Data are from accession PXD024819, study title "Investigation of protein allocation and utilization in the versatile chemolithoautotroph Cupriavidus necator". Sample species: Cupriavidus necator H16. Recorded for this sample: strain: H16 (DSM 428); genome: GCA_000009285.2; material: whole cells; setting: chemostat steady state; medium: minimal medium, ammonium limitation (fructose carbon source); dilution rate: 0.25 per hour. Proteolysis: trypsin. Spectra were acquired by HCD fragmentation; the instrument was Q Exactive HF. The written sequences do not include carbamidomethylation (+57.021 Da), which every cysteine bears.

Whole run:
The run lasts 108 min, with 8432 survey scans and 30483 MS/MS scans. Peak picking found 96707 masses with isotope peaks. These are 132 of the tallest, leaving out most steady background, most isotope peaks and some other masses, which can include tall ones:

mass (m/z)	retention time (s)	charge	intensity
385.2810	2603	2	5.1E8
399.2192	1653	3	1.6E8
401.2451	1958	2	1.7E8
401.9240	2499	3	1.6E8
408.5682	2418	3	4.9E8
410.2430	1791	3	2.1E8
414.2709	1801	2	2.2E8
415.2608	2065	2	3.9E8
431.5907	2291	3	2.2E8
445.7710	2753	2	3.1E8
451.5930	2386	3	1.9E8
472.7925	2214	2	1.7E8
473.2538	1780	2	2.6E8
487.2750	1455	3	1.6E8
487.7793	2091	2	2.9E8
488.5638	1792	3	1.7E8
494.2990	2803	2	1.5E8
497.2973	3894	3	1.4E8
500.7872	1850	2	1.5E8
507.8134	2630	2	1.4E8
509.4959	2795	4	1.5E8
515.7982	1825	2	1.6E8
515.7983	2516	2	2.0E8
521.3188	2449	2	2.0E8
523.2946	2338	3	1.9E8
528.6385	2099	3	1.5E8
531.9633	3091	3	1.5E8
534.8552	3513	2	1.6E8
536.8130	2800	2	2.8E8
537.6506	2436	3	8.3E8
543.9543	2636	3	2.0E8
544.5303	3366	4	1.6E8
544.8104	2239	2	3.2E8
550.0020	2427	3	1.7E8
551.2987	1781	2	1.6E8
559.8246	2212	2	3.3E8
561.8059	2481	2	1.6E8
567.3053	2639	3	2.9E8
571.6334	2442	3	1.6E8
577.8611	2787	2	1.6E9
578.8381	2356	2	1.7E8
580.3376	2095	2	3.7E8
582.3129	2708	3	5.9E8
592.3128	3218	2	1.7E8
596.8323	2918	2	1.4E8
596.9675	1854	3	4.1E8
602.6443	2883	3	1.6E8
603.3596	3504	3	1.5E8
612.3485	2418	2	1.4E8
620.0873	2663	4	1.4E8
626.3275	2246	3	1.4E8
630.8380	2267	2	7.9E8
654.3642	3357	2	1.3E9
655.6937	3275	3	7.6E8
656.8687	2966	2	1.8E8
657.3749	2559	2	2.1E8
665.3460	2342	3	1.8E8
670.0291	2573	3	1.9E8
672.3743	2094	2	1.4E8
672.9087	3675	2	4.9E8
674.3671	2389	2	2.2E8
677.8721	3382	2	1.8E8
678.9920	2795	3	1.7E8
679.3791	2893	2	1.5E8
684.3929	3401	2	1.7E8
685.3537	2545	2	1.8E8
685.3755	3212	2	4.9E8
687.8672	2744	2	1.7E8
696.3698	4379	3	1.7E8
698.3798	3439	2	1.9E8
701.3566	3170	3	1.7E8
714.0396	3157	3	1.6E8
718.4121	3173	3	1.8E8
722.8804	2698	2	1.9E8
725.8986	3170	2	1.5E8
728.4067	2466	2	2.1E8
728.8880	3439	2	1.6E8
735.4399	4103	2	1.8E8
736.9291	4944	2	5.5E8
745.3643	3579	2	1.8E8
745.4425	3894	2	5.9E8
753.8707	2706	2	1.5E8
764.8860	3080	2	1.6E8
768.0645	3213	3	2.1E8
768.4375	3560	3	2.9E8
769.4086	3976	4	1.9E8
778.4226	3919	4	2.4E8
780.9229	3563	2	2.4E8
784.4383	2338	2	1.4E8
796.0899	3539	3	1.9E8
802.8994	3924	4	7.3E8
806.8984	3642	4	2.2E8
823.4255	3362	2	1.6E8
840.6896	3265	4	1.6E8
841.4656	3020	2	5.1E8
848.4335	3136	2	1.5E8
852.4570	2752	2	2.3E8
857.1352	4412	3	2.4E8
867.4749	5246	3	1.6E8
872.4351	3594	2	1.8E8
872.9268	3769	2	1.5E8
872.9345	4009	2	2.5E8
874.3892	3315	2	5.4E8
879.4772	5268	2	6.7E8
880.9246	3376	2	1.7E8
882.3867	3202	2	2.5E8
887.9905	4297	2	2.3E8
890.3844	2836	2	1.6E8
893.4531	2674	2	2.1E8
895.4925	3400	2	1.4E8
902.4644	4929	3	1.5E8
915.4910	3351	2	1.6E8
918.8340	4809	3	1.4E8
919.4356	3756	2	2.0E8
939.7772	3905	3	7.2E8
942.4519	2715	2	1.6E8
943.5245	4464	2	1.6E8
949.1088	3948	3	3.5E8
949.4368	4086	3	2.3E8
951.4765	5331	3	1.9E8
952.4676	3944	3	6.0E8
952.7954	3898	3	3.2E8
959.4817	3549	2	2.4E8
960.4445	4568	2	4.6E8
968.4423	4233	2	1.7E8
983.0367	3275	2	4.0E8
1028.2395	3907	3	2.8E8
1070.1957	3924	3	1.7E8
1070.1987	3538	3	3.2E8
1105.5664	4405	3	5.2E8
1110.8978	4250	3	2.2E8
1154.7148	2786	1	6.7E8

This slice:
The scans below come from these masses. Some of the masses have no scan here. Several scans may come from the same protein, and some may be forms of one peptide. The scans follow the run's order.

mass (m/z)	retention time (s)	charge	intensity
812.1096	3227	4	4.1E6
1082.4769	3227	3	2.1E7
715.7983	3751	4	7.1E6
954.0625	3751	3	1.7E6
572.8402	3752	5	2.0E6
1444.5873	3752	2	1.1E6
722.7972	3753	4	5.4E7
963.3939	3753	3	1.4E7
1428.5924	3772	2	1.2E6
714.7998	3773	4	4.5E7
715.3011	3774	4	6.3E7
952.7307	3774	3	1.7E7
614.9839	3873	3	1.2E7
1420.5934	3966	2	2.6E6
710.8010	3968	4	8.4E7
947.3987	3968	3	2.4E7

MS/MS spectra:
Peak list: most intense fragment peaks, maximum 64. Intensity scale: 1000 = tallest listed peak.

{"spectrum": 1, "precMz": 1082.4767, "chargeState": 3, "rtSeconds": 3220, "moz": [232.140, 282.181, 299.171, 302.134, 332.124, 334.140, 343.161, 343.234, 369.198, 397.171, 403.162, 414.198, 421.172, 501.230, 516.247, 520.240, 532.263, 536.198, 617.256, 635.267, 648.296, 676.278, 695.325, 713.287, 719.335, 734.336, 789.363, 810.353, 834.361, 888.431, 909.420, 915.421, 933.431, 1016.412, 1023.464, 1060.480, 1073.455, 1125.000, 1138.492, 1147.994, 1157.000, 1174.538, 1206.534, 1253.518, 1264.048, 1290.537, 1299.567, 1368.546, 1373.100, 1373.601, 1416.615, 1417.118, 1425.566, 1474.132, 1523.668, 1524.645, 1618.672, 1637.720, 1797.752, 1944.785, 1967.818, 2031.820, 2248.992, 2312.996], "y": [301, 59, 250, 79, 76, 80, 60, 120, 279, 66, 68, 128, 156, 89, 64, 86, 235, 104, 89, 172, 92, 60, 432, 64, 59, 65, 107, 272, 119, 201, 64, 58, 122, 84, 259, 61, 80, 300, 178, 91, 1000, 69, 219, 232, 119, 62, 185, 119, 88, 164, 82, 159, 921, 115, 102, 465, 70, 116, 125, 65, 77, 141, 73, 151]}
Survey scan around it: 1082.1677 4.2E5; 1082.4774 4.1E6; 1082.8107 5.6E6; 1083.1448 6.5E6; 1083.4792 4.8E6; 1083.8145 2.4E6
Fragment annotation:
m/z 232.140: y2 +GR
m/z 369.198: y3 +H
m/z 532.263: y4 +Y
m/z 695.325: y5 +Y
m/z 810.353: y6 +D
m/z 909.420: y7 +V
m/z 1023.464: y8 +N
m/z 1138.492: y9 +D
m/z 1253.518: y10 +D
m/z 1368.546: y11 +D
m/z 1425.566: y12 +G
m/z 713.287: y12^2
m/z 1524.645: y13 +V
m/z 1637.720: y14 +L
m/z 1797.752: y15 +C
m/z 1944.785: y16 +M[+15.9949]
m/z 2031.820: y17 +S
m/z 1016.412: y17^2
m/z 2312.996: y20 +PAL
m/z 1157.000: y20^2
m/z 1206.534: y21^2 +V
m/z 1264.048: y22^2 +D
m/z 1299.567: y23^2 +A
m/z 1373.100: y24^2 +F
m/z 1416.615: y25^2 +S
m/z 1474.132: y26^2 +D
m/z 1523.668: y27^2 +V
m/z 299.171: b3 +AQV
m/z 414.198: b4 +D
m/z 501.230: b5 +S
m/z 648.296: b6 +F
m/z 719.335: b7 +A
m/z 834.361: b8 +D
m/z 933.431: b9 +V
m/z 1967.818: y17-CH4SO
m/z 2248.992: y20-CH4SO
m/z 1125.000: y20-CH4SO^2
m/z 1147.994: y20-H2O^2
m/z 1174.538: y21-CH4SO^2
m/z 397.171: b4-NH3
m/z 915.421: b9-H2O
m/z 282.181: PAL internal
m/z 302.134: VDS internal
m/z 334.140: FAD internal
m/z 343.161: QVD internal
m/z 421.172: DSFA internal
m/z 516.247: PALSM[+15.9949] internal
m/z 676.278: PALSM[+15.9949]C internal
m/z 1373.601: y24^2 iso1
m/z 1417.118: y25^2 iso1
Peptide: AQVDSFADVPALSM[+15.9949]CLVGDDDNVDYYHGR
Posterior probability: 0.99
From: NAD-reducing hydrogenase HoxS subunit beta (hoxH, P22320)

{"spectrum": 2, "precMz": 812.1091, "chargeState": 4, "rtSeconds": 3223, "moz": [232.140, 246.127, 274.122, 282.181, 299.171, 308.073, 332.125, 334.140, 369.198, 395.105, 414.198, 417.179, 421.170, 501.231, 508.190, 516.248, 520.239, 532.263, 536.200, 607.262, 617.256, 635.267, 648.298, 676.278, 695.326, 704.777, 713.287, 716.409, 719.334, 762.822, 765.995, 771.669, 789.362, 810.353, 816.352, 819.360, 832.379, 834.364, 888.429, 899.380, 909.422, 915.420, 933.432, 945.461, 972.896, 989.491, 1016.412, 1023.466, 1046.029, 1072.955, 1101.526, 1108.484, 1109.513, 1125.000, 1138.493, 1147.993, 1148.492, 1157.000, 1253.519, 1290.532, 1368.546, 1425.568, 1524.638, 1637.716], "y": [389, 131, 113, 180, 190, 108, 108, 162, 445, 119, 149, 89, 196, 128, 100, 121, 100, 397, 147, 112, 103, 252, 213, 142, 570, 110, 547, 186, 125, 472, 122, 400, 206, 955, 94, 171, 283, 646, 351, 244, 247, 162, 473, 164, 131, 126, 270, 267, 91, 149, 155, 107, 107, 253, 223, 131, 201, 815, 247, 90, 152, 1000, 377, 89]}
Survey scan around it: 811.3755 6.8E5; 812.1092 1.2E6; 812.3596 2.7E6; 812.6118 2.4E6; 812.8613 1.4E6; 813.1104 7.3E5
Same neutral mass as scan 1, in a different charge state and at about the same time. The peaks in common include that scan's y10, y11, y12, y12^2, y13, y14, y17^2 and y20^2.
Fragment annotation:
m/z 232.140: y2 +GR
m/z 369.198: y3 +H
m/z 532.263: y4 +Y
m/z 695.326: y5 +Y
m/z 810.353: y6 +D
m/z 909.422: y7 +V
m/z 1023.466: y8 +N
m/z 1138.493: y9 +D
m/z 1253.519: y10 +D
m/z 1368.546: y11 +D
m/z 1425.568: y12 +G
m/z 713.287: y12^2
m/z 1524.638: y13 +V
m/z 762.822: y13^2
m/z 1637.716: y14 +L
m/z 819.360: y14^2
m/z 899.380: y15^2 +C
m/z 972.896: y16^2 +M[+15.9949]
m/z 1016.412: y17^2 +S
m/z 1072.955: y18^2 +L
m/z 1157.000: y20^2 +PA
m/z 771.669: y20^3
m/z 299.171: b3 +AQV
m/z 414.198: b4 +D
m/z 501.231: b5 +S
m/z 648.298: b6 +F
m/z 719.334: b7 +A
m/z 834.364: b8 +D
m/z 933.432: b9 +V
m/z 1101.526: b11 +PA
m/z 704.777: y12-NH3^2
m/z 1125.000: y20-CH4SO^2
m/z 1147.993: y20-H2O^2
m/z 1148.492: y20-NH3^2
m/z 816.352: b8-H2O
m/z 915.420: b9-H2O
m/z 246.127: CL-CO internal
m/z 274.122: CL internal
m/z 282.181: PAL internal
m/z 308.073: M[+15.9949]C internal
m/z 334.140: FAD internal
m/z 395.105: SM[+15.9949]C internal
m/z 421.170: DSFA internal
m/z 508.190: LSM[+15.9949]C internal
m/z 516.248: PALSM[+15.9949] internal
m/z 676.278: PALSM[+15.9949]C internal
Peptide: AQVDSFADVPALSM[+15.9949]CLVGDDDNVDYYHGR
Posterior probability: 0.99
From: NAD-reducing hydrogenase HoxS subunit beta (hoxH, P22320)

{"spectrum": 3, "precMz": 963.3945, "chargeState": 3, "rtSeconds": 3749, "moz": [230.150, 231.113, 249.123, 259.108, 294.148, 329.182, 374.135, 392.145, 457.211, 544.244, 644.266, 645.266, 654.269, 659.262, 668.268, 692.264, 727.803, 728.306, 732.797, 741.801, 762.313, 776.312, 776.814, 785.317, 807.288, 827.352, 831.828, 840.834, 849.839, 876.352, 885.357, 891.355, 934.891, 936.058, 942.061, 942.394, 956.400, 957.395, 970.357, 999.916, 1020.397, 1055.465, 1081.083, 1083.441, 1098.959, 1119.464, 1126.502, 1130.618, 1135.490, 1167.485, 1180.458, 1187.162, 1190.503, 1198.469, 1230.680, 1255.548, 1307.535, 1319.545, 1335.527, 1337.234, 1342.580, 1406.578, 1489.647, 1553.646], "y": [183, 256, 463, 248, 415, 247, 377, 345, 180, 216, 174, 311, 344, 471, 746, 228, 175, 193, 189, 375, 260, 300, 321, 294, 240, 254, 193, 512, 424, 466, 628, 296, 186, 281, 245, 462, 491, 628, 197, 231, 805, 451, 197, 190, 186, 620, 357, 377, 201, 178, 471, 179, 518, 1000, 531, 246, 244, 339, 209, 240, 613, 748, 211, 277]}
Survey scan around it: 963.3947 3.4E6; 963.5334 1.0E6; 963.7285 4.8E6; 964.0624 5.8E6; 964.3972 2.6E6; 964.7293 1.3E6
Fragment annotation:
m/z 294.148: y2 +M[+15.9949]K
m/z 457.211: y3 +Y
m/z 544.244: y4 +S
m/z 762.313: y5 +W[+31.9898]
m/z 891.355: y6 +E
m/z 1020.397: y7 +E
m/z 1119.464: y8 +V
m/z 1190.503: y9 +A
m/z 1319.545: y10 +E
m/z 1406.578: y11 +S
m/z 1553.646: y12 +F
m/z 1098.959: y17^2
m/z 1167.485: y18^2 +H
m/z 392.145: b3 +EFD
m/z 692.264: b5 +YH
m/z 807.288: b6 +D
m/z 970.357: b7 +Y
m/z 1083.441: b8 +L
m/z 1198.469: b9 +D
m/z 1335.527: b10 +H
m/z 668.268: b10^2
m/z 741.801: b11^2 +F
m/z 785.317: b12^2 +S
m/z 849.839: b13^2 +E
m/z 885.357: b14^2 +A
m/z 934.891: b15^2 +V
m/z 230.150: y2-CH4SO
m/z 827.352: y6-CH4SO
m/z 956.400: y7-CH4SO
m/z 1055.465: y8-CH4SO
m/z 1126.502: y9-CH4SO
m/z 1255.548: y10-CH4SO
m/z 1342.580: y11-CH4SO
m/z 1489.647: y12-CH4SO
m/z 1135.490: y18-CH4SO^2
m/z 259.108: b2-H2O
m/z 374.135: b3-H2O
m/z 1180.458: b9-H2O
m/z 659.262: b10-H2O^2
m/z 732.797: b11-H2O^2
m/z 776.312: b12-H2O^2
m/z 840.834: b13-H2O^2
m/z 876.352: b14-H2O^2
m/z 249.123: a2
m/z 1307.535: a10
m/z 942.061: precursor-CH4SO^3
m/z 957.395: precursor-H2O^3
m/z 776.814: b12-H2O^2 iso1
m/z 942.394: precursor-CH4SO^3 iso1
Peptide: EFDYHDYLDHFSEAVEEW[+31.9898]SYM[+15.9949]K
Posterior probability: 0.90
From: NAD-reducing hydrogenase HoxS subunit beta (hoxH, P22320)

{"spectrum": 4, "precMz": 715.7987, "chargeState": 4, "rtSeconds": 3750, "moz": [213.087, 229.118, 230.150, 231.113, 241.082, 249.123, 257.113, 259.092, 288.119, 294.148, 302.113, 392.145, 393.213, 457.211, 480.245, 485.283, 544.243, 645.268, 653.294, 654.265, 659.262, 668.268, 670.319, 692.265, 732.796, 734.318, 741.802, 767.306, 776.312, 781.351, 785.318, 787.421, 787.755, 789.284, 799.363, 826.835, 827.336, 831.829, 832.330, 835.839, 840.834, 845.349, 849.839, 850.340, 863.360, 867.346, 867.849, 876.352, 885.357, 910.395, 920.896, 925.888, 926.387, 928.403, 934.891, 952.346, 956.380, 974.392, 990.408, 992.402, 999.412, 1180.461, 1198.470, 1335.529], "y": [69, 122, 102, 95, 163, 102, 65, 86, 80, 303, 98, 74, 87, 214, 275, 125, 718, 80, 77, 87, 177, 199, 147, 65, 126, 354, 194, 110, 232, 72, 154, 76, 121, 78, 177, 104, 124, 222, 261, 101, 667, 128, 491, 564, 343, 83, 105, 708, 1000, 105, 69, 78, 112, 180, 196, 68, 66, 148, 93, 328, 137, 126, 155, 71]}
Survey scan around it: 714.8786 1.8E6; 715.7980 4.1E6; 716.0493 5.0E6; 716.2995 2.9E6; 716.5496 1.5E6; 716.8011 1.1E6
Against scan 3, this peptide measures about 28.00 Da lighter. Recurring here: scan 3's b11^2, b12^2, b13^2, b14^2, b15^2, y2, y3 and y4. Shifted by that mass: scan 3's y5 to 734.318, y6 to 863.360, y7 to 992.402.
Fragment annotation:
m/z 294.148: y2 +M[+15.9949]K
m/z 457.211: y3 +Y
m/z 544.243: y4 +S
m/z 734.318: y5 +W[+3.9949]
m/z 863.360: y6 +E
m/z 992.402: y7 +E
m/z 392.145: b3 +EFD
m/z 692.265: b5 +YH
m/z 1198.470: b9
m/z 1335.529: b10 +H
m/z 668.268: b10^2
m/z 741.802: b11^2 +F
m/z 785.318: b12^2 +S
m/z 849.839: b13^2 +E
m/z 885.357: b14^2 +A
m/z 934.891: b15^2 +V
m/z 999.412: b16^2 +E
m/z 230.150: y2-CH4SO
m/z 393.213: y3-CH4SO
m/z 480.245: y4-CH4SO
m/z 670.319: y5-CH4SO
m/z 799.363: y6-CH4SO
m/z 845.349: y6-H2O
m/z 928.403: y7-CH4SO
m/z 974.392: y7-H2O
m/z 789.284: b6-H2O
m/z 952.346: b7-H2O
m/z 1180.461: b9-H2O
m/z 659.262: b10-H2O^2
m/z 732.796: b11-H2O^2
m/z 776.312: b12-H2O^2
m/z 840.834: b13-H2O^2
m/z 876.352: b14-H2O^2
m/z 925.888: b15-H2O^2
m/z 990.408: b16-H2O^2
m/z 249.123: a2
m/z 229.118: LD internal
m/z 241.082: EE-H2O internal
m/z 259.092: EE internal
m/z 288.119: SEA internal
m/z 850.340: b13^2 iso1
m/z 926.387: b15-H2O^2 iso1
Peptide: EFDYHDYLDHFSEAVEEW[+3.9949]SYM[+15.9949]K
Posterior probability: 0.90
From: NAD-reducing hydrogenase HoxS subunit beta (hoxH, P22320)

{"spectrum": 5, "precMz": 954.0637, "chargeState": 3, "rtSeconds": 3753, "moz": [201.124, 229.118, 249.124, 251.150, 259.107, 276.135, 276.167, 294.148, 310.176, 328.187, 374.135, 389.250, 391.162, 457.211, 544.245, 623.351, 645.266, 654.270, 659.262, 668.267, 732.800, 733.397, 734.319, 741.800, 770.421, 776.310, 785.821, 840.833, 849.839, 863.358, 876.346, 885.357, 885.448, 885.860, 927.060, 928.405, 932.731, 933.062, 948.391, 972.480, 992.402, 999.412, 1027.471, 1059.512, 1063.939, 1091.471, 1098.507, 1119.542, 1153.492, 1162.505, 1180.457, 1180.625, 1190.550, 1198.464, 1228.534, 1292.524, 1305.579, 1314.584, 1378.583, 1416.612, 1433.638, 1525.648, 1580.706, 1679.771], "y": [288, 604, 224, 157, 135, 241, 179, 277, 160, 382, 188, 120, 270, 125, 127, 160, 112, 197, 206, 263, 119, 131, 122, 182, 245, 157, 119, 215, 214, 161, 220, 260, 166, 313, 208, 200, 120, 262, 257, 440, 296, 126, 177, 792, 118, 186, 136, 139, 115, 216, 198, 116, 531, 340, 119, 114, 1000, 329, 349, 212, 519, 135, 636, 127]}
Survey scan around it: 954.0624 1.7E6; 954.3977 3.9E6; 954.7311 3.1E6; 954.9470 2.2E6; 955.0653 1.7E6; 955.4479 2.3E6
The same neutral mass as scan 4, at another charge and at about the same time. Recurring here: that scan's b14^2, b16^2, y2, y3, y4, y5, y6 and y7.
Fragment annotation:
m/z 294.148: y2 +M[+15.9949]K
m/z 457.211: y3 +Y
m/z 544.245: y4 +S
m/z 734.319: y5 +W[+3.9949]
m/z 863.358: y6 +E
m/z 992.402: y7 +E
m/z 1091.471: y8 +V
m/z 1162.505: y9 +A
m/z 1378.583: y11 +SE
m/z 1525.648: y12 +F
m/z 1153.492: y18^2
m/z 1292.524: y20^2 +DY
m/z 1198.464: b9
m/z 668.267: b10^2 +H
m/z 741.800: b11^2 +F
m/z 849.839: b13^2 +SE
m/z 885.357: b14^2 +A
m/z 999.412: b16^2 +VE
m/z 1063.939: b17^2 +E
m/z 276.135: y2-H2O
m/z 928.405: y7-CH4SO
m/z 1027.471: y8-CH4SO
m/z 1098.507: y9-CH4SO
m/z 1314.584: y11-CH4SO
m/z 259.107: b2-H2O
m/z 374.135: b3-H2O
m/z 1180.457: b9-H2O
m/z 659.262: b10-H2O^2
m/z 732.800: b11-H2O^2
m/z 776.310: b12-H2O^2
m/z 840.833: b13-H2O^2
m/z 876.346: b14-H2O^2
m/z 249.124: a2
m/z 932.731: precursor-CH4SO^3
m/z 948.391: precursor-NH3^3
m/z 885.860: b14^2 iso1
m/z 933.062: precursor-CH4SO^3 iso1
Peptide: EFDYHDYLDHFSEAVEEW[+3.9949]SYM[+15.9949]K
Posterior probability: 0.90
From: NAD-reducing hydrogenase HoxS subunit beta (hoxH, P22320)

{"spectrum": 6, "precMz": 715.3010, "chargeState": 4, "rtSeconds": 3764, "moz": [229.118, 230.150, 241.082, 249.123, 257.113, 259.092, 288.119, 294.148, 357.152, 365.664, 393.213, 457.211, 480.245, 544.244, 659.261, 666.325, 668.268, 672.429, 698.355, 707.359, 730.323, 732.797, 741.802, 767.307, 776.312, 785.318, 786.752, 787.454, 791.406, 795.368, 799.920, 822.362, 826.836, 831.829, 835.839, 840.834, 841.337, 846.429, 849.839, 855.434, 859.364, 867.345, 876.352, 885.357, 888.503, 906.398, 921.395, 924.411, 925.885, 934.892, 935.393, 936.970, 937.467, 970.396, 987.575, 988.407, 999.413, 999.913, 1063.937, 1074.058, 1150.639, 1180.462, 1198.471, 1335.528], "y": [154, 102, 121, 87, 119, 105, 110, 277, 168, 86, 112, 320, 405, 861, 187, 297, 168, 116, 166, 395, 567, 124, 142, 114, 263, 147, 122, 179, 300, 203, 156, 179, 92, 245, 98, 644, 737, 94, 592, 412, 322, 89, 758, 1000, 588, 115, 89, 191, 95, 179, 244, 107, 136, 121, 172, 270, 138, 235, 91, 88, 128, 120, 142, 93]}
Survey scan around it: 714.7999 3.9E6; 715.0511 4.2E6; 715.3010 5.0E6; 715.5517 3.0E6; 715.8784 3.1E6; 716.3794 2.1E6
Fragment annotation:
m/z 294.148: y2 +M[+15.9949]K
m/z 457.211: y3 +Y
m/z 544.244: y4 +S
m/z 730.323: y5 +W
m/z 365.664: y5^2
m/z 859.364: y6 +E
m/z 988.407: y7 +E
m/z 1198.471: b9
m/z 1335.528: b10 +H
m/z 668.268: b10^2
m/z 741.802: b11^2 +F
m/z 785.318: b12^2 +S
m/z 849.839: b13^2 +E
m/z 885.357: b14^2 +A
m/z 934.892: b15^2 +V
m/z 999.413: b16^2 +E
m/z 1063.937: b17^2 +E
m/z 230.150: y2-CH4SO
m/z 393.213: y3-CH4SO
m/z 480.245: y4-CH4SO
m/z 666.325: y5-CH4SO
m/z 357.152: y5-NH3^2
m/z 795.368: y6-CH4SO
m/z 924.411: y7-CH4SO
m/z 970.396: y7-H2O
m/z 1180.462: b9-H2O
m/z 659.261: b10-H2O^2
m/z 732.797: b11-H2O^2
m/z 776.312: b12-H2O^2
m/z 840.834: b13-H2O^2
m/z 876.352: b14-H2O^2
m/z 925.885: b15-H2O^2
m/z 249.123: a2
m/z 229.118: LD internal
m/z 241.082: EE-H2O internal
m/z 259.092: EE internal
m/z 288.119: SEA internal
m/z 841.337: b13-H2O^2 iso1
m/z 935.393: b15^2 iso1
m/z 999.913: b16^2 iso1
Peptide: EFDYHDYLDHFSEAVEEWSYM[+15.9949]K as its M+2 isotope
Posterior probability: 0.99
From: NAD-reducing hydrogenase HoxS subunit beta (hoxH, P22320)

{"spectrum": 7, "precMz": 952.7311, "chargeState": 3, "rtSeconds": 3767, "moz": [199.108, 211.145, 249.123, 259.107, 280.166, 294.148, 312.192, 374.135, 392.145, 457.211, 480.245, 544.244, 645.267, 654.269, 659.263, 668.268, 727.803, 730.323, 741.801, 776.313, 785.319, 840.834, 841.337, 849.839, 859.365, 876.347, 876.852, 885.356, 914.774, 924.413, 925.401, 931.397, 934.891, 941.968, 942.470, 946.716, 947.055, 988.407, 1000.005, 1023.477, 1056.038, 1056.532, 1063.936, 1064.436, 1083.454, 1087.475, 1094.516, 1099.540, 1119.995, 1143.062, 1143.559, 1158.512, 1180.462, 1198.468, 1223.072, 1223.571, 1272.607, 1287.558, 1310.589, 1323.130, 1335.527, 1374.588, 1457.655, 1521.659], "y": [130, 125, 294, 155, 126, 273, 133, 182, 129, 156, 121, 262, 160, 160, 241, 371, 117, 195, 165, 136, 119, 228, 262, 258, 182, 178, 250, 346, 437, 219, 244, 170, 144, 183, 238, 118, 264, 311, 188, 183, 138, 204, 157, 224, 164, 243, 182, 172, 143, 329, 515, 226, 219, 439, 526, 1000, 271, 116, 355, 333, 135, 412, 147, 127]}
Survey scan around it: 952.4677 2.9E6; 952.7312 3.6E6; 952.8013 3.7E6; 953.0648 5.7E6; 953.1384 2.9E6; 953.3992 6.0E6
Against scan 4, this peptide measures about 3.99 Da lighter. The peaks in common include scan 4's b11^2, b12^2, b13^2, b14^2, b15^2, y2, y3 and y4. Moved by the same mass: scan 4's y5 to 730.323, y6 to 859.365, y7 to 988.407.
Fragment annotation:
m/z 294.148: y2 +M[+15.9949]K
m/z 457.211: y3 +Y
m/z 544.244: y4 +S
m/z 730.323: y5 +W
m/z 859.365: y6 +E
m/z 988.407: y7 +E
m/z 1087.475: y8 +V
m/z 1158.512: y9 +A
m/z 1287.558: y10 +E
m/z 1374.588: y11 +S
m/z 1521.659: y12 +F
m/z 392.145: b3 +EFD
m/z 1198.468: b9
m/z 1335.527: b10 +H
m/z 668.268: b10^2
m/z 741.801: b11^2 +F
m/z 785.319: b12^2 +S
m/z 849.839: b13^2 +E
m/z 885.356: b14^2 +A
m/z 934.891: b15^2 +V
m/z 1063.936: b17^2 +EE
m/z 480.245: y4-CH4SO
m/z 924.413: y7-CH4SO
m/z 1023.477: y8-CH4SO
m/z 1094.516: y9-CH4SO
m/z 1310.589: y11-CH4SO
m/z 1457.655: y12-CH4SO
m/z 259.107: b2-H2O
m/z 374.135: b3-H2O
m/z 1180.462: b9-H2O
m/z 659.263: b10-H2O^2
m/z 776.313: b12-H2O^2
m/z 840.834: b13-H2O^2
m/z 876.347: b14-H2O^2
m/z 249.123: a2
m/z 931.397: precursor-CH4SO^3
m/z 947.055: precursor-NH3^3
m/z 841.337: b13-H2O^2 iso1
m/z 876.852: b14-H2O^2 iso1
m/z 1064.436: b17^2 iso1
Peptide: EFDYHDYLDHFSEAVEEWSYM[+15.9949]K
Posterior probability: 0.99
From: NAD-reducing hydrogenase HoxS subunit beta (hoxH, P22320)

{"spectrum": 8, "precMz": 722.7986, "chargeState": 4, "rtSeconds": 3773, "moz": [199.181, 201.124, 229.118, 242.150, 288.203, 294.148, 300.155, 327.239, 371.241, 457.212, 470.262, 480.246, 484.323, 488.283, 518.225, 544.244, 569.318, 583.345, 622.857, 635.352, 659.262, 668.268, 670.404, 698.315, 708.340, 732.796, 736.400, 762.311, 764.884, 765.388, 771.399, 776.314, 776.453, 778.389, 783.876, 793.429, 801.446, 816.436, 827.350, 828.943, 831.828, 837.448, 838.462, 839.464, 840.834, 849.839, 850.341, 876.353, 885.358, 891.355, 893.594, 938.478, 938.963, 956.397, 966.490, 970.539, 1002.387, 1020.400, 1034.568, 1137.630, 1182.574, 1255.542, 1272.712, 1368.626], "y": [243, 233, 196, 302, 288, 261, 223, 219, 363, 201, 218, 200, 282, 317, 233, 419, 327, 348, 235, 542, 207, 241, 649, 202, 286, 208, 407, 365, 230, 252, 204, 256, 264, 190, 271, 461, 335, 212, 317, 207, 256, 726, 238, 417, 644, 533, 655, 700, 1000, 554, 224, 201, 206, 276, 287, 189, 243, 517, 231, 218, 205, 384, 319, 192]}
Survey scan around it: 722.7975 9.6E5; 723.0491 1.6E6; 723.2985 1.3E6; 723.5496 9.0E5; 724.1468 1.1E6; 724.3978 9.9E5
Fragment annotation:
m/z 294.148: y2 +M[+15.9949]K
m/z 457.212: y3 +Y
m/z 544.244: y4 +S
m/z 762.311: y5 +W[+31.9898]
m/z 891.355: y6 +E
m/z 1020.400: y7 +E
m/z 668.268: b10^2
m/z 849.839: b13^2 +FSE
m/z 885.358: b14^2 +A
m/z 480.246: y4-CH4SO
m/z 698.315: y5-CH4SO
m/z 956.397: y7-CH4SO
m/z 1002.387: y7-H2O
m/z 1255.542: y10-CH4SO
m/z 659.262: b10-H2O^2
m/z 732.796: b11-H2O^2
m/z 776.314: b12-H2O^2
m/z 840.834: b13-H2O^2
m/z 876.353: b14-H2O^2
m/z 300.155: EAV internal
m/z 850.341: b13^2 iso1
Peptide: EFDYHDYLDHFSEAVEEW[+31.9898]SYM[+15.9949]K
Posterior probability: 0.40
From: NAD-reducing hydrogenase HoxS subunit beta (hoxH, P22320), if the peptide is right

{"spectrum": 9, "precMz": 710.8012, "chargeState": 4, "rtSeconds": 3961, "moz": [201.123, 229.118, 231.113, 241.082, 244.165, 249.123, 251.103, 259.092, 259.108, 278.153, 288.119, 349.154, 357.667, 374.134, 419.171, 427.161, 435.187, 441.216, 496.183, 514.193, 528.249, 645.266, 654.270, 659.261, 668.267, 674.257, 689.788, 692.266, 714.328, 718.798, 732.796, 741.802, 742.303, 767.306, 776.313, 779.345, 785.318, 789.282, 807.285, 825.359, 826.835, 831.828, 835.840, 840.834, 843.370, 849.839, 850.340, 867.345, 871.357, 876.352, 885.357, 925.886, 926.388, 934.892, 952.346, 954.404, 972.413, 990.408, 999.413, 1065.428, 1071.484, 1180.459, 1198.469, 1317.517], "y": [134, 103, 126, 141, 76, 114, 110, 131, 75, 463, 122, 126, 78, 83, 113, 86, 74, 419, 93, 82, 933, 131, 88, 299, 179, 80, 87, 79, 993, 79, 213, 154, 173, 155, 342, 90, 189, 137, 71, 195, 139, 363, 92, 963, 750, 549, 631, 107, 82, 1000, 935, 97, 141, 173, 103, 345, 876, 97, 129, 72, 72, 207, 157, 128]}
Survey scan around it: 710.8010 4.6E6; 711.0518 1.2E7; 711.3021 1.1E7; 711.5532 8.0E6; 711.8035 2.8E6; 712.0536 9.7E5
Against scan 7, this peptide measures about 16.00 Da lighter. Recurring here: that scan's b9, b10^2, b11^2, b12^2, b13^2, b14^2 and b15^2. Shifted by that mass: scan 7's y2 to 278.153, y3 to 441.216, y4 to 528.249, y5 to 714.328, y6 to 843.370.
Fragment annotation:
m/z 278.153: y2 +MK
m/z 441.216: y3 +Y
m/z 528.249: y4 +S
m/z 714.328: y5 +W
m/z 357.667: y5^2
m/z 843.370: y6 +E
m/z 972.413: y7 +E
m/z 1071.484: y8 +V
m/z 692.266: b5
m/z 1198.469: b9
m/z 668.267: b10^2 +H
m/z 741.802: b11^2 +F
m/z 785.318: b12^2 +S
m/z 849.839: b13^2 +E
m/z 885.357: b14^2 +A
m/z 934.892: b15^2 +V
m/z 999.413: b16^2 +E
m/z 349.154: y5-NH3^2
m/z 825.359: y6-H2O
m/z 954.404: y7-H2O
m/z 259.108: b2-H2O
m/z 374.134: b3-H2O
m/z 674.257: b5-H2O
m/z 789.282: b6-H2O
m/z 952.346: b7-H2O
m/z 1065.428: b8-H2O
m/z 1180.459: b9-H2O
m/z 1317.517: b10-H2O
m/z 659.261: b10-H2O^2
m/z 732.796: b11-H2O^2
m/z 776.313: b12-H2O^2
m/z 840.834: b13-H2O^2
m/z 876.352: b14-H2O^2
m/z 925.886: b15-H2O^2
m/z 990.408: b16-H2O^2
m/z 249.123: a2
m/z 201.123: LD-CO internal
m/z 229.118: LD internal
m/z 241.082: EE-H2O internal
m/z 251.103: SY internal
m/z 259.092: EE internal
m/z 288.119: SEA internal
m/z 435.187: FSEA internal
m/z 742.303: b11^2 iso1
m/z 850.340: b13^2 iso1
m/z 926.388: b15-H2O^2 iso1
Peptide: EFDYHDYLDHFSEAVEEWSYMK
Posterior probability: 0.99
From: NAD-reducing hydrogenase HoxS subunit beta (hoxH, P22320)

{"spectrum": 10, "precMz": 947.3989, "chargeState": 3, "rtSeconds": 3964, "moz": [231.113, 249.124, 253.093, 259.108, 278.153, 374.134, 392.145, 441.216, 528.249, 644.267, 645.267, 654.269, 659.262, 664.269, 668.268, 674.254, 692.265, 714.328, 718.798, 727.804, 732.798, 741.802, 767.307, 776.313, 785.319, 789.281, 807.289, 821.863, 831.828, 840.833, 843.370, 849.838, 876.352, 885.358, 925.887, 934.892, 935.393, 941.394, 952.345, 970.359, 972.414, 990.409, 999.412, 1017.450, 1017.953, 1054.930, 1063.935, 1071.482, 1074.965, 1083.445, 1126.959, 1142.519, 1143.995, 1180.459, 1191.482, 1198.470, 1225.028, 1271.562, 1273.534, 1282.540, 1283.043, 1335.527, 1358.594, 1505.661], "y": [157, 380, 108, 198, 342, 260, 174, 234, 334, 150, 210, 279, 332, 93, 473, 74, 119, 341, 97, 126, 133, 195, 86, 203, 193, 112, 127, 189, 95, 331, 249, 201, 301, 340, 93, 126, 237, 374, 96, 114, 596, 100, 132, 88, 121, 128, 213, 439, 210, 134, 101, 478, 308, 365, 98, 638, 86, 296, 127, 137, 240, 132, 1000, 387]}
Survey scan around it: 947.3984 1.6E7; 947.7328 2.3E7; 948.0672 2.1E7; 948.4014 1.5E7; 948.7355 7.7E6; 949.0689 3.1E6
Same neutral mass as scan 9, in a different charge state and at about the same time. Shared peaks include scan 9's b16^2, y2, y3, y4, y5, y6, y7 and y8.
Fragment annotation:
m/z 278.153: y2 +MK
m/z 441.216: y3 +Y
m/z 528.249: y4 +S
m/z 714.328: y5 +W
m/z 843.370: y6 +E
m/z 972.414: y7 +E
m/z 1071.482: y8 +V
m/z 1142.519: y9 +A
m/z 1271.562: y10 +E
m/z 1358.594: y11 +S
m/z 1505.661: y12 +F
m/z 821.863: y13^2 +H
m/z 1017.450: y16^2 +YLD
m/z 1074.965: y17^2 +D
m/z 1225.028: y19^2 +YH
m/z 1282.540: y20^2 +D
m/z 392.145: b3 +EFD
m/z 692.265: b5 +YH
m/z 807.289: b6 +D
m/z 970.359: b7 +Y
m/z 1083.445: b8 +L
m/z 1198.470: b9 +D
m/z 1335.527: b10 +H
m/z 668.268: b10^2
m/z 741.802: b11^2 +F
m/z 785.319: b12^2 +S
m/z 849.838: b13^2 +E
m/z 885.358: b14^2 +A
m/z 934.892: b15^2 +V
m/z 999.412: b16^2 +E
m/z 1063.935: b17^2 +E
m/z 1273.534: y20-H2O^2
m/z 259.108: b2-H2O
m/z 374.134: b3-H2O
m/z 674.254: b5-H2O
m/z 789.281: b6-H2O
m/z 952.345: b7-H2O
m/z 1180.459: b9-H2O
m/z 659.262: b10-H2O^2
m/z 732.798: b11-H2O^2
m/z 776.313: b12-H2O^2
m/z 840.833: b13-H2O^2
m/z 876.352: b14-H2O^2
m/z 925.887: b15-H2O^2
m/z 990.409: b16-H2O^2
m/z 1054.930: b17-H2O^2
m/z 1191.482: b19-H2O^2
m/z 249.124: a2
m/z 664.269: a5
m/z 941.394: precursor-H2O^3
m/z 253.093: HD internal
m/z 935.393: b15^2 iso1
m/z 1017.953: y16^2 iso1
m/z 1283.043: y20^2 iso1
Peptide: EFDYHDYLDHFSEAVEEWSYMK
Posterior probability: 0.99
From: NAD-reducing hydrogenase HoxS subunit beta (hoxH, P22320)

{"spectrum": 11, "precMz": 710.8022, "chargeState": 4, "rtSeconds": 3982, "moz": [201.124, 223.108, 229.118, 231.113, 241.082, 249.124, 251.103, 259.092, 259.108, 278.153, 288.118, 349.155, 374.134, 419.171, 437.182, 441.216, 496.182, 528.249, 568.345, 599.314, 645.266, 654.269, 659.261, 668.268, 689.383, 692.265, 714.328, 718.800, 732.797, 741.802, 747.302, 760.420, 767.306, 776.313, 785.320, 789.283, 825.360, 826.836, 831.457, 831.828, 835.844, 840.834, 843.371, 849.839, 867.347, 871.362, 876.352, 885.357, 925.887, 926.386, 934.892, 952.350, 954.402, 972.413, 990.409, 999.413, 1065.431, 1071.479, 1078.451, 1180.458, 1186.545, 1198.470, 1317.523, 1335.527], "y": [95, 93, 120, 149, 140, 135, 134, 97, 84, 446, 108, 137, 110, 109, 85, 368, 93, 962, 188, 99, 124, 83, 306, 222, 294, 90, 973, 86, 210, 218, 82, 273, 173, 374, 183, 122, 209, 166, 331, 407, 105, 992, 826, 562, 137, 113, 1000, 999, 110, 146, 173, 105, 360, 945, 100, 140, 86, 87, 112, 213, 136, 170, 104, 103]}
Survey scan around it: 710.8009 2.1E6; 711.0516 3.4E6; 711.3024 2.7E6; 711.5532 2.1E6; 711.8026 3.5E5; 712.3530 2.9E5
Same precursor as scan 9 and at about the same time. Shared peaks include that scan's b16^2, y2, y3, y4, y5, y6, y7 and y8.
Fragment annotation:
m/z 278.153: y2 +MK
m/z 441.216: y3 +Y
m/z 528.249: y4 +S
m/z 714.328: y5 +W
m/z 843.371: y6 +E
m/z 972.413: y7 +E
m/z 1071.479: y8 +V
m/z 692.265: b5
m/z 1198.470: b9
m/z 1335.527: b10 +H
m/z 668.268: b10^2
m/z 741.802: b11^2 +F
m/z 785.320: b12^2 +S
m/z 849.839: b13^2 +E
m/z 885.357: b14^2 +A
m/z 934.892: b15^2 +V
m/z 999.413: b16^2 +E
m/z 349.155: y5-NH3^2
m/z 825.360: y6-H2O
m/z 954.402: y7-H2O
m/z 259.108: b2-H2O
m/z 374.134: b3-H2O
m/z 789.283: b6-H2O
m/z 952.350: b7-H2O
m/z 1065.431: b8-H2O
m/z 1180.458: b9-H2O
m/z 1317.523: b10-H2O
m/z 659.261: b10-H2O^2
m/z 732.797: b11-H2O^2
m/z 776.313: b12-H2O^2
m/z 840.834: b13-H2O^2
m/z 876.352: b14-H2O^2
m/z 925.887: b15-H2O^2
m/z 990.409: b16-H2O^2
m/z 249.124: a2
m/z 201.124: LD-CO internal
m/z 223.108: SY-CO internal
m/z 229.118: LD internal
m/z 241.082: EE-H2O internal
m/z 251.103: SY internal
m/z 259.092: EE internal
m/z 288.118: SEA internal
m/z 419.171: WSY-H2O internal
m/z 437.182: WSY internal
m/z 926.386: b15-H2O^2 iso1
Peptide: EFDYHDYLDHFSEAVEEWSYMK
Posterior probability: 0.99
From: NAD-reducing hydrogenase HoxS subunit beta (hoxH, P22320)

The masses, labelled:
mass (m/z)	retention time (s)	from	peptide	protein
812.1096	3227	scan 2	AQVDSFADVPALSM[+15.9949]CLVGDDDNVDYYHGR	hoxH
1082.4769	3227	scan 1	AQVDSFADVPALSM[+15.9949]CLVGDDDNVDYYHGR	hoxH
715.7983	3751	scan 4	EFDYHDYLDHFSEAVEEW[+3.9949]SYM[+15.9949]K	hoxH
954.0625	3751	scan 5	EFDYHDYLDHFSEAVEEW[+3.9949]SYM[+15.9949]K	hoxH
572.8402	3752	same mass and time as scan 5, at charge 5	EFDYHDYLDHFSEAVEEW[+3.9949]SYM[+15.9949]K	hoxH
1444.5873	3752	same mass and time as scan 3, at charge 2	EFDYHDYLDHFSEAVEEW[+31.9898]SYM[+15.9949]K	hoxH
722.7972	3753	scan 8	EFDYHDYLDHFSEAVEEW[+31.9898]SYM[+15.9949]K (only a guess)	hoxH, if the peptide is right
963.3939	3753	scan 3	EFDYHDYLDHFSEAVEEW[+31.9898]SYM[+15.9949]K	hoxH
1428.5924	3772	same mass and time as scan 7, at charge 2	EFDYHDYLDHFSEAVEEWSYM[+15.9949]K	hoxH
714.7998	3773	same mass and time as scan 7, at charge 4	EFDYHDYLDHFSEAVEEWSYM[+15.9949]K	hoxH
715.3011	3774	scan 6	EFDYHDYLDHFSEAVEEWSYM[+15.9949]K as its M+2 isotope	hoxH
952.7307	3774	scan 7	EFDYHDYLDHFSEAVEEWSYM[+15.9949]K	hoxH
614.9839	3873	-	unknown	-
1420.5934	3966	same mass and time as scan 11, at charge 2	EFDYHDYLDHFSEAVEEWSYMK	hoxH
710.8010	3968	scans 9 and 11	EFDYHDYLDHFSEAVEEWSYMK	hoxH
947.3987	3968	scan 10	EFDYHDYLDHFSEAVEEWSYMK	hoxH

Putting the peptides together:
- Scans 1, 2, 3, 4, 5, 6, 7, 9, 10 and 11: 2 peptides of NAD-reducing hydrogenase HoxS subunit beta (hoxH, P22320). These scans cover residues 224-252 and 265-286 of its 488 residues. Scan 8 may belong here too.